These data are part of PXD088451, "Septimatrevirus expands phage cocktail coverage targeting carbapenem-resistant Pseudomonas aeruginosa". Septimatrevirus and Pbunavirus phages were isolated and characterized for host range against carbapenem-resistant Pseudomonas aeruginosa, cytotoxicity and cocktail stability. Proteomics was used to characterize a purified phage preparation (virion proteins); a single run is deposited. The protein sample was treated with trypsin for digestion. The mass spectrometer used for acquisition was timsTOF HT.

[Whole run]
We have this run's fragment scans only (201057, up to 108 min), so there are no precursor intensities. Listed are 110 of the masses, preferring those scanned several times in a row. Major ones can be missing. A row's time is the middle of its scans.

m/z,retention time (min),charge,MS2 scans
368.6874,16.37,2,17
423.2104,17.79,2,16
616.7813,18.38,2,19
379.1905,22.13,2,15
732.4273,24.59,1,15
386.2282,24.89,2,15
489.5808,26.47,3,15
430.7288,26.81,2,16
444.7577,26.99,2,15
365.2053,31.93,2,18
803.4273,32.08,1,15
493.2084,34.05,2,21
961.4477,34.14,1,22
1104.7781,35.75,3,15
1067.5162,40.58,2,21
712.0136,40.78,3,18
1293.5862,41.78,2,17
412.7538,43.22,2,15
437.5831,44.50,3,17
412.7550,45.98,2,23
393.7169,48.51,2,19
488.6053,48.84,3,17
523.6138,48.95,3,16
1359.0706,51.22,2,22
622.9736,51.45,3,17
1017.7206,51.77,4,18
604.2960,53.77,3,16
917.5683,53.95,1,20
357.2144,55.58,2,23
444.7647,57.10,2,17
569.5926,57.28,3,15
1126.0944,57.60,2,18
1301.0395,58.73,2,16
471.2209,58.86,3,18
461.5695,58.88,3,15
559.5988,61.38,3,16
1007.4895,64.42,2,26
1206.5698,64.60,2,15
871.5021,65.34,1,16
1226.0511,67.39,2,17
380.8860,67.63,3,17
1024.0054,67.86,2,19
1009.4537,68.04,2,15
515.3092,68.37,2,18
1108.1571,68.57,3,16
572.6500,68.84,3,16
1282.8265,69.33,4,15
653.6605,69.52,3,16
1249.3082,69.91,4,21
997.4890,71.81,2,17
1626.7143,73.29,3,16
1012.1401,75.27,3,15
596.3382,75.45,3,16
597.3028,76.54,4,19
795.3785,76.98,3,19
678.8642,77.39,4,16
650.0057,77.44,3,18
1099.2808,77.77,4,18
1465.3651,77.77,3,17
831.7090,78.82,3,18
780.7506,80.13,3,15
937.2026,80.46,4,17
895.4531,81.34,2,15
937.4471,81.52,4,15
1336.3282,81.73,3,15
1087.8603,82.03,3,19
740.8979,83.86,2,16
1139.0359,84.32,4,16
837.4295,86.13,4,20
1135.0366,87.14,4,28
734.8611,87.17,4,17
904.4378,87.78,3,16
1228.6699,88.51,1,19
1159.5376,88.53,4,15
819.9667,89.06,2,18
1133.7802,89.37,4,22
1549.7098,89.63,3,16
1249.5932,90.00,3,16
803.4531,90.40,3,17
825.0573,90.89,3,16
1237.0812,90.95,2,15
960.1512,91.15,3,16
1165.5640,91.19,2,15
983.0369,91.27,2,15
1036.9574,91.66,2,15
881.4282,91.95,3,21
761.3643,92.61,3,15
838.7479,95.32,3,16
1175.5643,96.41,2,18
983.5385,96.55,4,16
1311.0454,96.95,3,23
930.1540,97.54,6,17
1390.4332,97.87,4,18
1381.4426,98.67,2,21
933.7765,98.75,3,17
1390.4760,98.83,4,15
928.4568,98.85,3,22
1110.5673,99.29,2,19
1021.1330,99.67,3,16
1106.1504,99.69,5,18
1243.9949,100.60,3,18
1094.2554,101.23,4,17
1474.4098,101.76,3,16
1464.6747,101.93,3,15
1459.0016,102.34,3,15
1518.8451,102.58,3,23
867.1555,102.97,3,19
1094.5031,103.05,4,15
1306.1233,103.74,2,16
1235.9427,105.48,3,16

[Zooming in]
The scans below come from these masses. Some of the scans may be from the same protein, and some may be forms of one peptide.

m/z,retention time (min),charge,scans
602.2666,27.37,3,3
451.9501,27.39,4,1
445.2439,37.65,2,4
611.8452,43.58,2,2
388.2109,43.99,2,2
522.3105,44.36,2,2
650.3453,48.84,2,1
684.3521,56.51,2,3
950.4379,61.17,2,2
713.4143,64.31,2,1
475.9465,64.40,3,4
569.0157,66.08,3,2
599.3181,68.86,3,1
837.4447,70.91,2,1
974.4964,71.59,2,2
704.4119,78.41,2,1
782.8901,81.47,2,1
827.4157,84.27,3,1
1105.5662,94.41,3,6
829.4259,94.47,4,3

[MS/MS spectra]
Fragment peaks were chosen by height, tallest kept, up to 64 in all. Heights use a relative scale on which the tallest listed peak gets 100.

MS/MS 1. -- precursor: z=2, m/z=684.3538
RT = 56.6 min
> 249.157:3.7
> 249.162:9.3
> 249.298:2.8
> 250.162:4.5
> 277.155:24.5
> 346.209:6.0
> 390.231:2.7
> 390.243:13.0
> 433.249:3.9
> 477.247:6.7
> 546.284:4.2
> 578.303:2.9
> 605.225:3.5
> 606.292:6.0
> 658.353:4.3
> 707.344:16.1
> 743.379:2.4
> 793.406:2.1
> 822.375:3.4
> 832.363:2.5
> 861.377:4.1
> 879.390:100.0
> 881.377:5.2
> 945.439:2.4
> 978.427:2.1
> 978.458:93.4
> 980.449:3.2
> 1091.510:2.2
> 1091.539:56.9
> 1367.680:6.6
Peaks accounted for: 346.209 [y3], 477.247 [y4], 606.292 [y5], 707.344 [y6], 822.375 [y7], 879.390 [y8], 978.458 [y9], 1091.539 [y10], 546.284 [y10 2+], 277.155 [b2], 390.243 [b3], 861.377 [y8-H2O], 249.162 [a2]
Proposed peptides:
- YLIVGDTEMAQK | confident

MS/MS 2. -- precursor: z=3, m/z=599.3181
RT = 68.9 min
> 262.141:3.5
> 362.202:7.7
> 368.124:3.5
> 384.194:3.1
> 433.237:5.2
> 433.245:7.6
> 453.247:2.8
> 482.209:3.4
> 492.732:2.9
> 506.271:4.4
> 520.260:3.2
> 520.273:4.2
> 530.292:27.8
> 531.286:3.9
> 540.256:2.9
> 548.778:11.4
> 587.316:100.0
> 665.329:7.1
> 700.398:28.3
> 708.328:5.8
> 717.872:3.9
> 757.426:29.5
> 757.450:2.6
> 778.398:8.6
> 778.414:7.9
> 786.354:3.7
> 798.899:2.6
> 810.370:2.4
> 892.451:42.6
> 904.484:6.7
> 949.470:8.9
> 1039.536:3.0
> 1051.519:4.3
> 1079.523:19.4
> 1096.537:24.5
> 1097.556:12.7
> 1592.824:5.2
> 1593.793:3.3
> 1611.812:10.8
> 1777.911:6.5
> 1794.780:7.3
Peaks accounted for: 362.202 [y4], 433.237 [y5], 530.292 [y6], 587.316 [y7], 700.398 [y8], 757.426 [y9], 904.484 [y10], 1611.812 [y16], 665.329 [b6], 778.414 [b7], 892.451 [b8], 1039.536 [b9], 520.260 [b9 2+], 1096.537 [b10], 548.778 [b10 2+], 717.872 [b14 2+], 1592.824 [b16], 1593.793 [y16-H2O], 1079.523 [b10-NH3], 540.256 [b10-NH3 2+]
Proposed peptides:
- AILDHDINFGIGPAGTGK | confident

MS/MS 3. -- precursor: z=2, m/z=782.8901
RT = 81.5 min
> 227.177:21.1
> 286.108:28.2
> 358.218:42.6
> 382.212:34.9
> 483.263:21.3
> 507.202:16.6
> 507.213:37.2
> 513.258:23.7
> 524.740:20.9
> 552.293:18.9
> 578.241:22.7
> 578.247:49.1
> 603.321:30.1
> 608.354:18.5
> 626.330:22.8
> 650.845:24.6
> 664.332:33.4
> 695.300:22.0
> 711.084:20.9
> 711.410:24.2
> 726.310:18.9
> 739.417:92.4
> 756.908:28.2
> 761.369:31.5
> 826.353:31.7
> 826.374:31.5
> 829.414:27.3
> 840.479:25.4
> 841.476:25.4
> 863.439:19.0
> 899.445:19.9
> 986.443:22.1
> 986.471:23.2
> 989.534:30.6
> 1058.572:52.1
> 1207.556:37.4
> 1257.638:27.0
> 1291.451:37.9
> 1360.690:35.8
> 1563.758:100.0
Peaks accounted for: 507.202 [y5], 578.241 [y6], 826.353 [y8], 1207.556 [y12], 227.177 [b2], 358.218 [b3], 626.330 [b6], 739.417 [b7], 840.479 [b8], 1058.572 [b10], 1257.638 [b12-NH3], 382.212 [PGNI internal], 841.476 [b8 13C]
Proposed peptides:
- LIMPGNITFATDSAN | confident

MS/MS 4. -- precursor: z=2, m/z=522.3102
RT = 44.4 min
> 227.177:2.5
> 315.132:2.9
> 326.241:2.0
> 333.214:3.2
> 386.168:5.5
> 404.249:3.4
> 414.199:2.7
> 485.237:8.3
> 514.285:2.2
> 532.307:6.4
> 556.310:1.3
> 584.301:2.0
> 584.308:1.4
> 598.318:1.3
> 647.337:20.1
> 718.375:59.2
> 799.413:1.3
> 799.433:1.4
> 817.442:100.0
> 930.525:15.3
Peaks accounted for: 333.214 [y3], 404.249 [y4], 532.307 [y5], 647.337 [y6], 718.375 [y7], 817.442 [y8], 930.525 [y9], 227.177 [b2], 326.241 [b3], 799.433 [y8-H2O], 315.132 [ADQ internal], 386.168 [ADQA internal], 414.199 [VADQ internal]
Proposed peptides:
- LLVADQAVSK | confident

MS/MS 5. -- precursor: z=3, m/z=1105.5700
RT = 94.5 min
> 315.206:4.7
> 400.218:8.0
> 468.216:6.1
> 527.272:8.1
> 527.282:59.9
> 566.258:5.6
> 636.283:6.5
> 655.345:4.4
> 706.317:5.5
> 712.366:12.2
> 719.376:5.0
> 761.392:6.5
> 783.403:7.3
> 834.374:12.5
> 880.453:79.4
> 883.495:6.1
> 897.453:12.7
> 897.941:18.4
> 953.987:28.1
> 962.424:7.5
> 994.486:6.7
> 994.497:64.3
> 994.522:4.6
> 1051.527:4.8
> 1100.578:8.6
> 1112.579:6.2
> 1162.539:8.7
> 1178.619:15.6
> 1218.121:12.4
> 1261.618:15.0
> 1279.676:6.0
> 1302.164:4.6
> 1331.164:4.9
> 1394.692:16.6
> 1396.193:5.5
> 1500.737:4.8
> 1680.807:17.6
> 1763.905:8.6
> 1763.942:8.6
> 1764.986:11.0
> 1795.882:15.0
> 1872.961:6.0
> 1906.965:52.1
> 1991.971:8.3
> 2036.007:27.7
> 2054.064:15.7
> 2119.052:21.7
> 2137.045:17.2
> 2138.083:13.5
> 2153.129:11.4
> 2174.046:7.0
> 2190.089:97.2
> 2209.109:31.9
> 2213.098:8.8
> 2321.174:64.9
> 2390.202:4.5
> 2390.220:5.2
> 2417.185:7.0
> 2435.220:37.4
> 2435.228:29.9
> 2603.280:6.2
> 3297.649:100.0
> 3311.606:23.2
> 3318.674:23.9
Peaks accounted for: 315.206 [y3], 527.282 [y5], 655.345 [y6], 712.366 [y7], 783.403 [y8], 880.453 [y9], 994.497 [y10], 1178.619 [y12], 1279.676 [y13], 761.392 [y15 2+], 2054.064 [y19], 2153.129 [y20], 706.317 [b6], 834.374 [b7], 962.424 [b9], 1162.539 [b11], 1261.618 [b12], 1680.807 [b15], 1906.965 [b17], 2036.007 [b18], 2137.045 [b19], 2321.174 [b21], 2435.220 [b22], 2603.280 [b24], 1872.961 [y18-H2O], 2119.052 [b19-H2O], 2190.089 [b20-H2O], 2417.185 [b22-H2O], 400.218 [TALN internal], 566.258 [PAGQPD internal]
Proposed peptides:
- YQTNQAQGASIVYQQLIETALNPAGQPDPAK | confident

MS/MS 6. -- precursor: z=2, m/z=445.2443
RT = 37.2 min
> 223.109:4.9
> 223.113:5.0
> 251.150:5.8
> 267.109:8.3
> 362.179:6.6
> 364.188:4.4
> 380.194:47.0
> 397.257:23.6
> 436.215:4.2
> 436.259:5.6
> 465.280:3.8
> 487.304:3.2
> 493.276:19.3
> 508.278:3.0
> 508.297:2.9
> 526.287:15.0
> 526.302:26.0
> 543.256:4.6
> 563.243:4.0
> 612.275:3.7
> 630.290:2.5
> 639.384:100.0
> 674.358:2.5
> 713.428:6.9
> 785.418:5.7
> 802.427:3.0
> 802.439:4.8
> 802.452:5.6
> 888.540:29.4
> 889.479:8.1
Peaks accounted for: 397.257 [y3], 526.302 [y4], 639.384 [y5], 802.452 [y6], 364.188 [b3], 630.290 [b5], 785.418 [y6-NH3], 612.275 [b5-H2O], 223.109 [a2], 889.479 [parent], 251.150 [HL internal], 267.109 [EH internal], 380.194 [LEH internal], 493.276 [LEHL internal], 543.256 [YLEH internal]
Proposed peptides:
- SYLEHLK | confident

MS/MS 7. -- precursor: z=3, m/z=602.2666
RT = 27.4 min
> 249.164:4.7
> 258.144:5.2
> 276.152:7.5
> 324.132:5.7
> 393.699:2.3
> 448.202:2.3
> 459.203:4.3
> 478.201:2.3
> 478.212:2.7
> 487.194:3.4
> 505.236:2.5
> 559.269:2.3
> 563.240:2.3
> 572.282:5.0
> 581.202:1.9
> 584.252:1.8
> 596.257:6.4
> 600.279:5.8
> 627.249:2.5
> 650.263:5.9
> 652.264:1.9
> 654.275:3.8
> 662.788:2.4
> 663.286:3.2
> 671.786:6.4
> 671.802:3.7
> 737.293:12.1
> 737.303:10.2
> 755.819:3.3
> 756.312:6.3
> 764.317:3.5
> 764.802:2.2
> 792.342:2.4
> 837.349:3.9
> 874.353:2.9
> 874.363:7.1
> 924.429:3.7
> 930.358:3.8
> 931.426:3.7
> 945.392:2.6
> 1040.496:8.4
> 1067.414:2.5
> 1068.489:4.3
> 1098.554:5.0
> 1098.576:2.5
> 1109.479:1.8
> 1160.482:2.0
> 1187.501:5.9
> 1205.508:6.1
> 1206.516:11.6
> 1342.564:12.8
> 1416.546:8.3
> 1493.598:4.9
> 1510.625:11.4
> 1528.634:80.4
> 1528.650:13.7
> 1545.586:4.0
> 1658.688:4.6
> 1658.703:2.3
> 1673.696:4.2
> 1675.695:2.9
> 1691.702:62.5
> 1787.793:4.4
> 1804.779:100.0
Peaks accounted for: 276.152 [y2], 448.202 [y4], 563.240 [y5], 650.263 [y6], 737.293 [y7], 874.353 [y8], 945.392 [y9], 1205.508 [y11], 1342.564 [y12], 671.786 [y12 2+], 1528.634 [y14], 1691.702 [y15], 600.279 [b5], 931.426 [b8], 1068.489 [b9], 1658.688 [b15], 258.144 [y2-H2O], 1187.501 [y11-H2O], 662.788 [y12-H2O 2+], 1510.625 [y14-H2O], 755.819 [y14-H2O 2+], 1673.696 [y15-H2O], 837.349 [y15-H2O 2+], 756.312 [b14-H2O 2+], 249.164 [a2], 572.282 [a5], 1040.496 [a9], 596.257 [parent-H2O 3+], 1804.779 [parent], 324.132 [GEH internal], 487.194 [YGEH internal], 663.286 [y12-H2O 2+ 13C]
Proposed peptides:
- LYGEHPYAHSSDGDEK | confident

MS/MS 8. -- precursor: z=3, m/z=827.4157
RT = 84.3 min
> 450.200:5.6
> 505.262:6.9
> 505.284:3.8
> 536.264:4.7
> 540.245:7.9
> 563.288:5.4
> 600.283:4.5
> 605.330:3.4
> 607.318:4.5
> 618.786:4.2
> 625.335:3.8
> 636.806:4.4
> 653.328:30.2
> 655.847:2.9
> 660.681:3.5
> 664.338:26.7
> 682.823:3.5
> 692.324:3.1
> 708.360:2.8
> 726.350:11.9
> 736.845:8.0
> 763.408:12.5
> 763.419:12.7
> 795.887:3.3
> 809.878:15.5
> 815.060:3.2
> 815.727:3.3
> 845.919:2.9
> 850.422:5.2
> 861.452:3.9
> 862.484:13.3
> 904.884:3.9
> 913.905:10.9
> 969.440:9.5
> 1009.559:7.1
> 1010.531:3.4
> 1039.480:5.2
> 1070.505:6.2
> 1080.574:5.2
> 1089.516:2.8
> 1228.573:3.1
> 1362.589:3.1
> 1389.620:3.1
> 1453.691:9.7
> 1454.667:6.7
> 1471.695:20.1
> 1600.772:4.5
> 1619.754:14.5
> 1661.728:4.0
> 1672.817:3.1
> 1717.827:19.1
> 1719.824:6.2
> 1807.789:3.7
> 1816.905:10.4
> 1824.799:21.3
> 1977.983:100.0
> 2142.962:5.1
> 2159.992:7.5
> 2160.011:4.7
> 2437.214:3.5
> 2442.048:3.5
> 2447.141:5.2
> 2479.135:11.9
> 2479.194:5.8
Peaks accounted for: 607.318 [y5], 664.338 [y6], 763.408 [y7], 862.484 [y8], 1009.559 [y9], 505.284 [y9 2+], 1080.574 [y10], 708.360 [b7], 636.806 [b13 2+], 1471.695 [b15], 809.878 [b16 2+], 1717.827 [b17], 1816.905 [b18], 692.324 [b14-NH3 2+], 1453.691 [b15-H2O], 1454.667 [b15-NH3], 1600.772 [b16-H2O], 850.422 [b17-H2O 2+]
Proposed peptides:
- HIGTEIGTGMSTSQAFVVGDFLGR | probable

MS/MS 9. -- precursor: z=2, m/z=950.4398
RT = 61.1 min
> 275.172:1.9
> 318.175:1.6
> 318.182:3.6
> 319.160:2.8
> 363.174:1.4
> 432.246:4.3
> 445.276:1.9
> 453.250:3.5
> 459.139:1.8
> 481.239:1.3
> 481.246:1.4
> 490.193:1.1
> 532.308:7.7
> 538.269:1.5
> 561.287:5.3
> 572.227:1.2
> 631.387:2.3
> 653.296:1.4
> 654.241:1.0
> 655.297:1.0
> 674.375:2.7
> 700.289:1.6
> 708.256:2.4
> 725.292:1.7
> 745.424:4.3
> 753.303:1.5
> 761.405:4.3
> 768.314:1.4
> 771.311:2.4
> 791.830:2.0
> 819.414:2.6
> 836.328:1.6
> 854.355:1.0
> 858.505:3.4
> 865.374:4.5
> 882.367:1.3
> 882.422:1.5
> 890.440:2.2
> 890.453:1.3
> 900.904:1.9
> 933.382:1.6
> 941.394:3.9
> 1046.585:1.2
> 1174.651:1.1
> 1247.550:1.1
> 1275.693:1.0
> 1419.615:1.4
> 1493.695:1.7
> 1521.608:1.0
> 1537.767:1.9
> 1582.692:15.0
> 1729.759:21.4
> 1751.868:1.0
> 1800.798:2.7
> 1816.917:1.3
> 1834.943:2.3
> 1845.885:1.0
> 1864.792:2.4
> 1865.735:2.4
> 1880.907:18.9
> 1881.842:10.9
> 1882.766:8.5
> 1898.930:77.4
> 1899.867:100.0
Peaks accounted for: 319.160 [y3], 432.246 [y4], 561.287 [y5], 674.375 [y6], 761.405 [y7], 890.453 [y8], 1419.615 [y13], 1582.692 [y14], 1729.759 [y15], 1800.798 [y16], 900.904 [y16 2+], 318.182 [b3], 481.246 [b4], 538.269 [b5], 653.296 [b6], 882.367 [b8], 453.250 [a4], 1899.867 [parent]
Proposed peptides:
- VAFYGDDNQESLELDGK | confident
Probable co-eluting peptide: FNTM(+15.99)NTGASTINVSGLGAK/2 at m/z 949.97, with 275.172 [y3], 445.276 [y5], 532.308 [y6], 725.292 [b6], 745.424 [y8], 858.505 [y9], 1046.585 [y11], 1174.651 [y13], 1275.693 [y14], 1751.868 [y18]

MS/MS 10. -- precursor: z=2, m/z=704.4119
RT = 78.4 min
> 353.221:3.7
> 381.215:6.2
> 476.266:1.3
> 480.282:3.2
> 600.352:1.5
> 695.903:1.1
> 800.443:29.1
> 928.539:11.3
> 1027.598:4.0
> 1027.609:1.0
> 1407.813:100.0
Peaks accounted for: 476.266 [y4], 800.443 [y7], 928.539 [y8], 1027.609 [y9], 381.215 [b4], 480.282 [b5], 353.221 [b7 2+], 695.903 [parent-NH3 2+], 1407.813 [parent]
Proposed peptides:
- LN(-17.03)GIVKPNLFPGR | unlikely

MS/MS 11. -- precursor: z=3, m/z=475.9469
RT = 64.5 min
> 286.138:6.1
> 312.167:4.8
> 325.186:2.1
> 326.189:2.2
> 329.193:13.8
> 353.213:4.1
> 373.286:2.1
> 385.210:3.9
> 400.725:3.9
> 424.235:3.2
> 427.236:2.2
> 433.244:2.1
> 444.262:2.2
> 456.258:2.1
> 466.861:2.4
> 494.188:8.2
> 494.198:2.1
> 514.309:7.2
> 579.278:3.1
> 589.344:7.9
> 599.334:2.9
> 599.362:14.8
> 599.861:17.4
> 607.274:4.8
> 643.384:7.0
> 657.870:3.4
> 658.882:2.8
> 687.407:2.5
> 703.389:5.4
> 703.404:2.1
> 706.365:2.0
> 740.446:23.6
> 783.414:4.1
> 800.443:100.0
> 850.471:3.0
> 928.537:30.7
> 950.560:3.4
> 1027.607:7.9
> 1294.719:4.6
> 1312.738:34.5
Peaks accounted for: 329.193 [y3], 589.344 [y5], 703.389 [y6], 800.443 [y7], 400.725 [y7 2+], 928.537 [y8], 1027.607 [y9], 514.309 [y9 2+], 599.362 [y11 2+], 1312.738 [y12], 286.138 [b3], 950.560 [b9], 312.167 [y3-NH3], 783.414 [y7-NH3], 456.258 [y8-NH3 2+], 325.186 [PNL internal], 385.210 [N(+0.98)GIV internal], 599.861 [y11 2+ 13C]
Proposed peptides:
- LN(+0.98)GIVKPNLFPGR | confident

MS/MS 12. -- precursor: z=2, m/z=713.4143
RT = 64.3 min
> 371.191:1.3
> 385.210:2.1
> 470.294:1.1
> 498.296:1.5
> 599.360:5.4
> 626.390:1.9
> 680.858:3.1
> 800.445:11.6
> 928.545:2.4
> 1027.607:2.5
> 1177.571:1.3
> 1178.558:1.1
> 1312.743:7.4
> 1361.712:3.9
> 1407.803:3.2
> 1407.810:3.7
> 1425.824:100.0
The same neutral mass as scan 11, at another charge and at about the same time. The peaks in common include scan 11's y7, y8, y9, y11 2+ and y12.
Peaks accounted for: 800.445 [y7], 928.545 [y8], 1027.607 [y9], 599.360 [y11 2+], 1312.743 [y12], 498.296 [b5], 626.390 [b6], 1425.824 [parent], 385.210 [N(+0.98)GIV internal]
Proposed peptides:
- LN(+0.98)GIVKPNLFPGR | probable

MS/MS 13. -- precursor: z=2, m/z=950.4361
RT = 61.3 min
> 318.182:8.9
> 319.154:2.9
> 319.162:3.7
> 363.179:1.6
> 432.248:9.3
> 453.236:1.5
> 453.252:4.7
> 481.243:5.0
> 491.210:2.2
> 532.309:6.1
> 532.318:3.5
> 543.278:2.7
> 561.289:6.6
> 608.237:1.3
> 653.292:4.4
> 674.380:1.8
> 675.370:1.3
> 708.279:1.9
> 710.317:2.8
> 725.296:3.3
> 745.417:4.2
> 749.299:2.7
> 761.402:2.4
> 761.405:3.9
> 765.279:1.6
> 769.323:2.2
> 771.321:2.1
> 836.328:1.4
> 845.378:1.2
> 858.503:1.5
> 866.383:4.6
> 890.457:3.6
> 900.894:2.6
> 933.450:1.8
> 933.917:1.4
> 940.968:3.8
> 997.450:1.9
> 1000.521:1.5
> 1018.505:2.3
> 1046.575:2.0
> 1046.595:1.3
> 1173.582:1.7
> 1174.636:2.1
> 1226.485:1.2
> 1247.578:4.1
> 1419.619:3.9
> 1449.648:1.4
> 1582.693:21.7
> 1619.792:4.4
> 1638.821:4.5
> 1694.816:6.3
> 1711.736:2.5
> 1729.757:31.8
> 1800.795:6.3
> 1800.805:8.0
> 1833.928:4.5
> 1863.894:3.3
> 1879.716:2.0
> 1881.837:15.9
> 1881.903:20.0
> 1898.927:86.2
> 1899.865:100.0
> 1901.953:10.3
The same precursor as scan 9 and at about the same time. Shared peaks include scan 9's y6, y7, y8, y13, y14, y15, y16 and y16 2+.
Peaks accounted for: 319.162 [y3], 432.248 [y4], 561.289 [y5], 674.380 [y6], 761.405 [y7], 890.457 [y8], 1018.505 [y9], 1247.578 [y11], 1419.619 [y13], 710.317 [y13 2+], 1582.693 [y14], 1729.757 [y15], 1800.795 [y16], 900.894 [y16 2+], 318.182 [b3], 481.243 [b4], 653.292 [b6], 1226.485 [b11], 543.278 [y5-H2O], 1711.736 [y15-H2O], 453.252 [a4], 1899.865 [parent]
Proposed peptides:
- VAFYGDDNQESLELDGK | confident
Probable co-eluting peptide: FNTM(+15.99)NTGASTINVSGLGAK/2 at m/z 949.97, with 532.309 [y6], 725.296 [b6], 745.417 [y8], 858.503 [y9]

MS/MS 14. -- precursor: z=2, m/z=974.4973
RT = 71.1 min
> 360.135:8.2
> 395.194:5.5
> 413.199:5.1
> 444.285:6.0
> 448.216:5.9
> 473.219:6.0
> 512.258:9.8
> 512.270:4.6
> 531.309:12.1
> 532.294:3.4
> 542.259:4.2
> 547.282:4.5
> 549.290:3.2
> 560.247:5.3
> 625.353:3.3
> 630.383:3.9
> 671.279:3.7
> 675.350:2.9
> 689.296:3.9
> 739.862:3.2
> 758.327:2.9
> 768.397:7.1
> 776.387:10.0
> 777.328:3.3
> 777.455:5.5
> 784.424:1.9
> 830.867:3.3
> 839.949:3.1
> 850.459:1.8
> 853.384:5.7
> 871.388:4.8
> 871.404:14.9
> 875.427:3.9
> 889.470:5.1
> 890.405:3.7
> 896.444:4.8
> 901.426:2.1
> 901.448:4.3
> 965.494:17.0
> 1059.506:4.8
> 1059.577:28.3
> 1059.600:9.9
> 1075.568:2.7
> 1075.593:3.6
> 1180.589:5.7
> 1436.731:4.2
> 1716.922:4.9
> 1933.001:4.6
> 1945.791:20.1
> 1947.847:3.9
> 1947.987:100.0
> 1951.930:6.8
Peaks accounted for: 444.285 [y4], 531.309 [y5], 630.383 [y6], 777.455 [y7], 1059.577 [y10], 1716.922 [y16], 360.135 [b3], 473.219 [b4], 560.247 [b5], 689.296 [b6], 850.459 [y16-NH3 2+], 671.279 [b6-H2O], 758.327 [b7-H2O], 871.404 [b8-H2O], 965.494 [parent-H2O 2+], 1947.987 [parent]
Proposed peptides:
- C(+57.02)AQISESLPGQFVSPSLK | confident

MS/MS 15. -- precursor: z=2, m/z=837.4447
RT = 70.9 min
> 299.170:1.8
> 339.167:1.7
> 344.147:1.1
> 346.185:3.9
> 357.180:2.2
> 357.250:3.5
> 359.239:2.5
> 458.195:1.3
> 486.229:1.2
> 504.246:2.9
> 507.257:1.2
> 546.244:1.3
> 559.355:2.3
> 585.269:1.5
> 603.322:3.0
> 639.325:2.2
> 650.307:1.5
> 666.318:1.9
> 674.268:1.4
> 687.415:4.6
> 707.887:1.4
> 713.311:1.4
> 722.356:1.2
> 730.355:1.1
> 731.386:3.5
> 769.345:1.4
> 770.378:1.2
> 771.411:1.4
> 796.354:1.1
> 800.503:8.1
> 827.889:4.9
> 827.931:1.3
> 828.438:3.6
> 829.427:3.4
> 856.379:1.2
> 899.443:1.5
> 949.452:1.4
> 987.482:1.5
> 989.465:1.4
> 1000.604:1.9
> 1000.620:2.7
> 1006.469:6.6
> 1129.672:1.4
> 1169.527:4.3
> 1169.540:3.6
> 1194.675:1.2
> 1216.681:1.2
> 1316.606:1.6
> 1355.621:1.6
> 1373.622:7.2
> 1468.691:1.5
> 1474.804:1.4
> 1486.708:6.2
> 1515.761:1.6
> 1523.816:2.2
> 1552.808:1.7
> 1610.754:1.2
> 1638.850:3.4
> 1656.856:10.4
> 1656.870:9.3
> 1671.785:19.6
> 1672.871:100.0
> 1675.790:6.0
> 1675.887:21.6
Peaks accounted for: 359.239 [y3], 559.355 [y5], 687.415 [y6], 800.503 [y7], 1000.620 [y9], 1129.672 [y10], 1216.681 [y11], 458.195 [b4], 674.268 [b6], 987.482 [b9], 707.887 [y13-NH3 2+], 771.411 [y14-H2O 2+], 856.379 [b8-H2O], 828.438 [parent-H2O 2+]
Proposed peptides:
- NQTNSETVLQTVLAR | probable

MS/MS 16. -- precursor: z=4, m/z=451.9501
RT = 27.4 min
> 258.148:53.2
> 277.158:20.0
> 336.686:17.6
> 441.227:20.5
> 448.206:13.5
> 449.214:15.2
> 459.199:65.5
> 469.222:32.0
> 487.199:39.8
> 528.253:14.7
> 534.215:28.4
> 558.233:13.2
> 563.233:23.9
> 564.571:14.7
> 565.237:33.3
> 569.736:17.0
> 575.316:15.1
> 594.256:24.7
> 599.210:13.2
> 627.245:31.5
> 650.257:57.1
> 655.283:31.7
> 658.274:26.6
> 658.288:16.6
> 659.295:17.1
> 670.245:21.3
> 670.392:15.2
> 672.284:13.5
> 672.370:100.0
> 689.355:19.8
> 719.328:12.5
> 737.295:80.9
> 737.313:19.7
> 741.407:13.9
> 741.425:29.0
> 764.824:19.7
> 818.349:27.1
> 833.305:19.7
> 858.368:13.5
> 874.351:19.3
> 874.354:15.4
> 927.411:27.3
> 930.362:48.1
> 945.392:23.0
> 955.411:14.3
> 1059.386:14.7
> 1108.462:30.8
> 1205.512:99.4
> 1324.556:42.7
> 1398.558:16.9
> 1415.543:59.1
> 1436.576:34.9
Same neutral mass as scan 7, in a different charge state and at about the same time. Recurring here: that scan's y4, y5, y6, y7, y8, y9 and y11.
Peaks accounted for: 448.206 [y4], 563.233 [y5], 650.257 [y6], 737.295 [y7], 874.354 [y8], 945.392 [y9], 1108.462 [y10], 1205.512 [y11], 764.824 [y14 2+], 564.571 [y15 3+], 277.158 [b2], 258.148 [y2-H2O], 594.256 [y11-H2O 2+], 1324.556 [y12-H2O], 459.199 [YAHS internal], 469.222 [HPYA internal], 487.199 [YGEH internal]
Proposed peptides:
- LYGEHPYAHSSDGDEK | confident

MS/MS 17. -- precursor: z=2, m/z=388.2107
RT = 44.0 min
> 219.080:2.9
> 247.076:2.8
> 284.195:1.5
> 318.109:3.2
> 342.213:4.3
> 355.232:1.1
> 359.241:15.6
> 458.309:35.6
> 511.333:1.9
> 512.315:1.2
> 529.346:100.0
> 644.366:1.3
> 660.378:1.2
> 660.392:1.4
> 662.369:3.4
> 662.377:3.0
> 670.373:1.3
Peaks accounted for: 359.241 [y3], 458.309 [y4], 529.346 [y5], 660.392 [y6], 247.076 [b2], 318.109 [b3], 342.213 [y3-NH3], 512.315 [y5-NH3], 219.080 [a2]
Proposed peptides:
- DMAVLAR | confident

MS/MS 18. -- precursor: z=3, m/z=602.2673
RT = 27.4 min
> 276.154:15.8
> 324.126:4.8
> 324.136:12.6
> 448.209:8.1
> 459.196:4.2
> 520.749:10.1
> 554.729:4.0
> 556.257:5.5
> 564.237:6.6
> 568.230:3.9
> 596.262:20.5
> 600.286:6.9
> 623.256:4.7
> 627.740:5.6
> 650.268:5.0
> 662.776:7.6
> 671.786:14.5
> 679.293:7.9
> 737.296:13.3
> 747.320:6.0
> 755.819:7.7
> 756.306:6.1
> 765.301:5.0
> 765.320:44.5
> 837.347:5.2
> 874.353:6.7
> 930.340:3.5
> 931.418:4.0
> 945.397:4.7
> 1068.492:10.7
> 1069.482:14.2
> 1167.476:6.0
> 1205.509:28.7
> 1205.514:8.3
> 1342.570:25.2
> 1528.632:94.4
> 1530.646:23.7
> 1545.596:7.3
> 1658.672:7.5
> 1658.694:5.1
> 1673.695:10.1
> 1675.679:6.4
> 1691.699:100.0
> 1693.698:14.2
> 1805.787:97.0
The same precursor as scan 7 and at about the same time. Shared peaks include that scan's y7, y8, y9, y11, y12, y12 2+, y14 and y15.
Peaks accounted for: 276.154 [y2], 448.209 [y4], 650.268 [y6], 737.296 [y7], 874.353 [y8], 945.397 [y9], 554.729 [y10 2+], 1205.509 [y11], 1342.570 [y12], 671.786 [y12 2+], 1528.632 [y14], 1691.699 [y15], 600.286 [b5], 1068.492 [b9], 679.293 [b12 2+], 765.320 [b14 2+], 1658.672 [b15], 662.776 [y12-H2O 2+], 755.819 [y14-H2O 2+], 1673.695 [y15-H2O], 837.347 [y15-H2O 2+], 756.306 [b14-H2O 2+], 596.262 [parent-H2O 3+], 459.196 [YAHS internal]
Proposed peptides:
- LYGEHPYAHSSDGDEK | confident

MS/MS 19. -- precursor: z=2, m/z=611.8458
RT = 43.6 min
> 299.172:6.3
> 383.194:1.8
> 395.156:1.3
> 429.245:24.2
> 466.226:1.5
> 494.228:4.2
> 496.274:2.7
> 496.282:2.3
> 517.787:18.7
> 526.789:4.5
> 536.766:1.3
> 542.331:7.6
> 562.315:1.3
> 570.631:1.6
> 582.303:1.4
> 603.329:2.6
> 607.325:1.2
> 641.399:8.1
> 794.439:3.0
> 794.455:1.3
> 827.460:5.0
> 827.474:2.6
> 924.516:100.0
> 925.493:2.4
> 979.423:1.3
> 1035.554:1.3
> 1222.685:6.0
Peaks accounted for: 429.245 [y5], 542.331 [y6], 641.399 [y7], 827.460 [y9], 924.516 [y10], 526.789 [y11 2+], 562.315 [y12 2+], 299.172 [b3], 794.439 [b8], 1035.554 [y11-NH3], 517.787 [y11-H2O 2+], 603.329 [parent-NH3 2+], 1222.685 [parent], 383.194 [PGEV internal], 496.274 [PGEVL internal]
Proposed peptides:
- VAQPGEVLPAGGK | confident

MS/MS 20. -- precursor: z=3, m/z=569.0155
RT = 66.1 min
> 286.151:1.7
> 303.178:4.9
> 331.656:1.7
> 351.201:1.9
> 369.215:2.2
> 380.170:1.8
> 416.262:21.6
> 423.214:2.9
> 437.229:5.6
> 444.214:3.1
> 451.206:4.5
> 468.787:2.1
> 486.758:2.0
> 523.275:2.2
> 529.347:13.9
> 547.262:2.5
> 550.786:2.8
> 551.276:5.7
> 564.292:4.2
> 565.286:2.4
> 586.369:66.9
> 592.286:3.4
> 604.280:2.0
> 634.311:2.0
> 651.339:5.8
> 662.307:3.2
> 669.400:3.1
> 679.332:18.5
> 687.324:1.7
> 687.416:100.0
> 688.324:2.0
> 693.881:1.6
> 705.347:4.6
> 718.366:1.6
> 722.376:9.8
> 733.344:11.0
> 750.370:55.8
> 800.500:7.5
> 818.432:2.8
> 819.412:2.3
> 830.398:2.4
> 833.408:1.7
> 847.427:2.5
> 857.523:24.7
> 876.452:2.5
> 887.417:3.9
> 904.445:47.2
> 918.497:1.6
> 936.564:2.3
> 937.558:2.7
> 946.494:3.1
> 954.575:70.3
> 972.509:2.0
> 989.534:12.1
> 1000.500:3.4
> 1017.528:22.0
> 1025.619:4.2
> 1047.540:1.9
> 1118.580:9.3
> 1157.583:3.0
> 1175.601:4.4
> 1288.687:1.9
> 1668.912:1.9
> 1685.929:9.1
Peaks accounted for: -
Proposed peptides: no confident match
A peptide near this m/z would explain some peaks: WLHNQAPGITGLIQR/3 at m/z 568.65, with 303.178 [y2], 416.262 [y3], 437.229 [b3], 529.347 [y4], 551.276 [b4], 586.369 [y5], 679.332 [b5], 687.416 [y6], 750.370 [b6], 800.500 [y7], 857.523 [y8], 904.445 [b8], 954.575 [y9], 1017.528 [b9], 1118.580 [b10], 1175.601 [b11], 1288.687 [b12]

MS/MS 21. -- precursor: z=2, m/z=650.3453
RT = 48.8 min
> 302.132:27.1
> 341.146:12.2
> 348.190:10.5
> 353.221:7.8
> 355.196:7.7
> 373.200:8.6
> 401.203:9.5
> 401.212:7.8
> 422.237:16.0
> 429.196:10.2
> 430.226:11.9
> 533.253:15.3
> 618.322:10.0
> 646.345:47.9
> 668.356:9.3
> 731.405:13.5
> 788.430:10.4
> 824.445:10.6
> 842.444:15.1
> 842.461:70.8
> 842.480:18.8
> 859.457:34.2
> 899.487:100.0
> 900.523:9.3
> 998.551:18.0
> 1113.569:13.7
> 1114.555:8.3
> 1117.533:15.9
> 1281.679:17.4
Peaks accounted for: 533.253 [y5], 646.345 [y6], 842.461 [y8], 899.487 [y9], 998.551 [y10], 1113.569 [y11], 302.132 [b3], 401.203 [b4], 824.445 [y8-H2O], 429.196 [IDAE internal]
Proposed peptides:
- VSDVGPVIDAEAK | confident

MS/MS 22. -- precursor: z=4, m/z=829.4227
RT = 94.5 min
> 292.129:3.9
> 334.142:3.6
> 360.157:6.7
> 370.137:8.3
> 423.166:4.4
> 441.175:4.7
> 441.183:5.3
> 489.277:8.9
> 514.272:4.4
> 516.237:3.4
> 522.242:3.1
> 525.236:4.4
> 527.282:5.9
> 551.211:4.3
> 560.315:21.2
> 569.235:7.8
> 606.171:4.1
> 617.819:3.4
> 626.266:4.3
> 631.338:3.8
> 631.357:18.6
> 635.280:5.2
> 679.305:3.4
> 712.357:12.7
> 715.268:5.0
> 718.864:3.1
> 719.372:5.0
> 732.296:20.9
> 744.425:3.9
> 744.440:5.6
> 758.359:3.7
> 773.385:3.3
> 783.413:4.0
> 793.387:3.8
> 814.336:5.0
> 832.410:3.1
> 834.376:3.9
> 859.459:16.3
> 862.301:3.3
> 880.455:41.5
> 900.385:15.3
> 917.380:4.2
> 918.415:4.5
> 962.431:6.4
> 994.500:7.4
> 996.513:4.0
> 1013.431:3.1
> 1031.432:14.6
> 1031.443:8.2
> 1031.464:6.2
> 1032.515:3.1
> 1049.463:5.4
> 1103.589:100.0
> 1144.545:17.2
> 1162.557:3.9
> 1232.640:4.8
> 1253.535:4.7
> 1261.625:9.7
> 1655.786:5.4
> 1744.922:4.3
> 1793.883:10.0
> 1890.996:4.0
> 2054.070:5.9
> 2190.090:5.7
Same neutral mass as scan 5, in a different charge state and at about the same time. Shared peaks include scan 5's b11, b12, y5, y7, y8, y9, y10 and y19.
Peaks accounted for: 527.282 [y5], 712.357 [y7], 783.413 [y8], 880.455 [y9], 994.500 [y10], 1890.996 [y18], 2054.070 [y19], 292.129 [b2], 635.280 [b5], 834.376 [b7], 962.431 [b9], 1049.463 [b10], 1162.557 [b11], 1261.625 [b12], 1793.883 [b16], 631.338 [y13-H2O 2+], 1744.922 [y17-H2O], 1232.640 [y24-NH3 2+], 1031.464 [b10-H2O], 1144.545 [b11-H2O], 2190.090 [b20-H2O]
Proposed peptides:
- YQTNQAQGASIVYQQLIETALNPAGQPDPAK | probable

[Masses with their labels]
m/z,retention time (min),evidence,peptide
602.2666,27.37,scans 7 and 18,LYGEHPYAHSSDGDEK
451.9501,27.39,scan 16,LYGEHPYAHSSDGDEK
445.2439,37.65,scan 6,SYLEHLK
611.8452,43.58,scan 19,VAQPGEVLPAGGK
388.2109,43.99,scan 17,DMAVLAR
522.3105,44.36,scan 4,LLVADQAVSK
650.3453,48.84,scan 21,VSDVGPVIDAEAK
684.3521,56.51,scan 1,YLIVGDTEMAQK
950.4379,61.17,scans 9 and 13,VAFYGDDNQESLELDGK
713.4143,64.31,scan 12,LN(+0.98)GIVKPNLFPGR
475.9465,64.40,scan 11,LN(+0.98)GIVKPNLFPGR
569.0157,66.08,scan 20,unknown
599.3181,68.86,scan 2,AILDHDINFGIGPAGTGK
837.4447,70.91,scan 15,NQTNSETVLQTVLAR
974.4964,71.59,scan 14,C(+57.02)AQISESLPGQFVSPSLK
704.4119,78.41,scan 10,LN(-17.03)GIVKPNLFPGR (only a guess)
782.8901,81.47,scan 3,LIMPGNITFATDSAN
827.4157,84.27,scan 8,HIGTEIGTGMSTSQAFVVGDFLGR
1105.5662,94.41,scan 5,YQTNQAQGASIVYQQLIETALNPAGQPDPAK
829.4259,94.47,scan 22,YQTNQAQGASIVYQQLIETALNPAGQPDPAK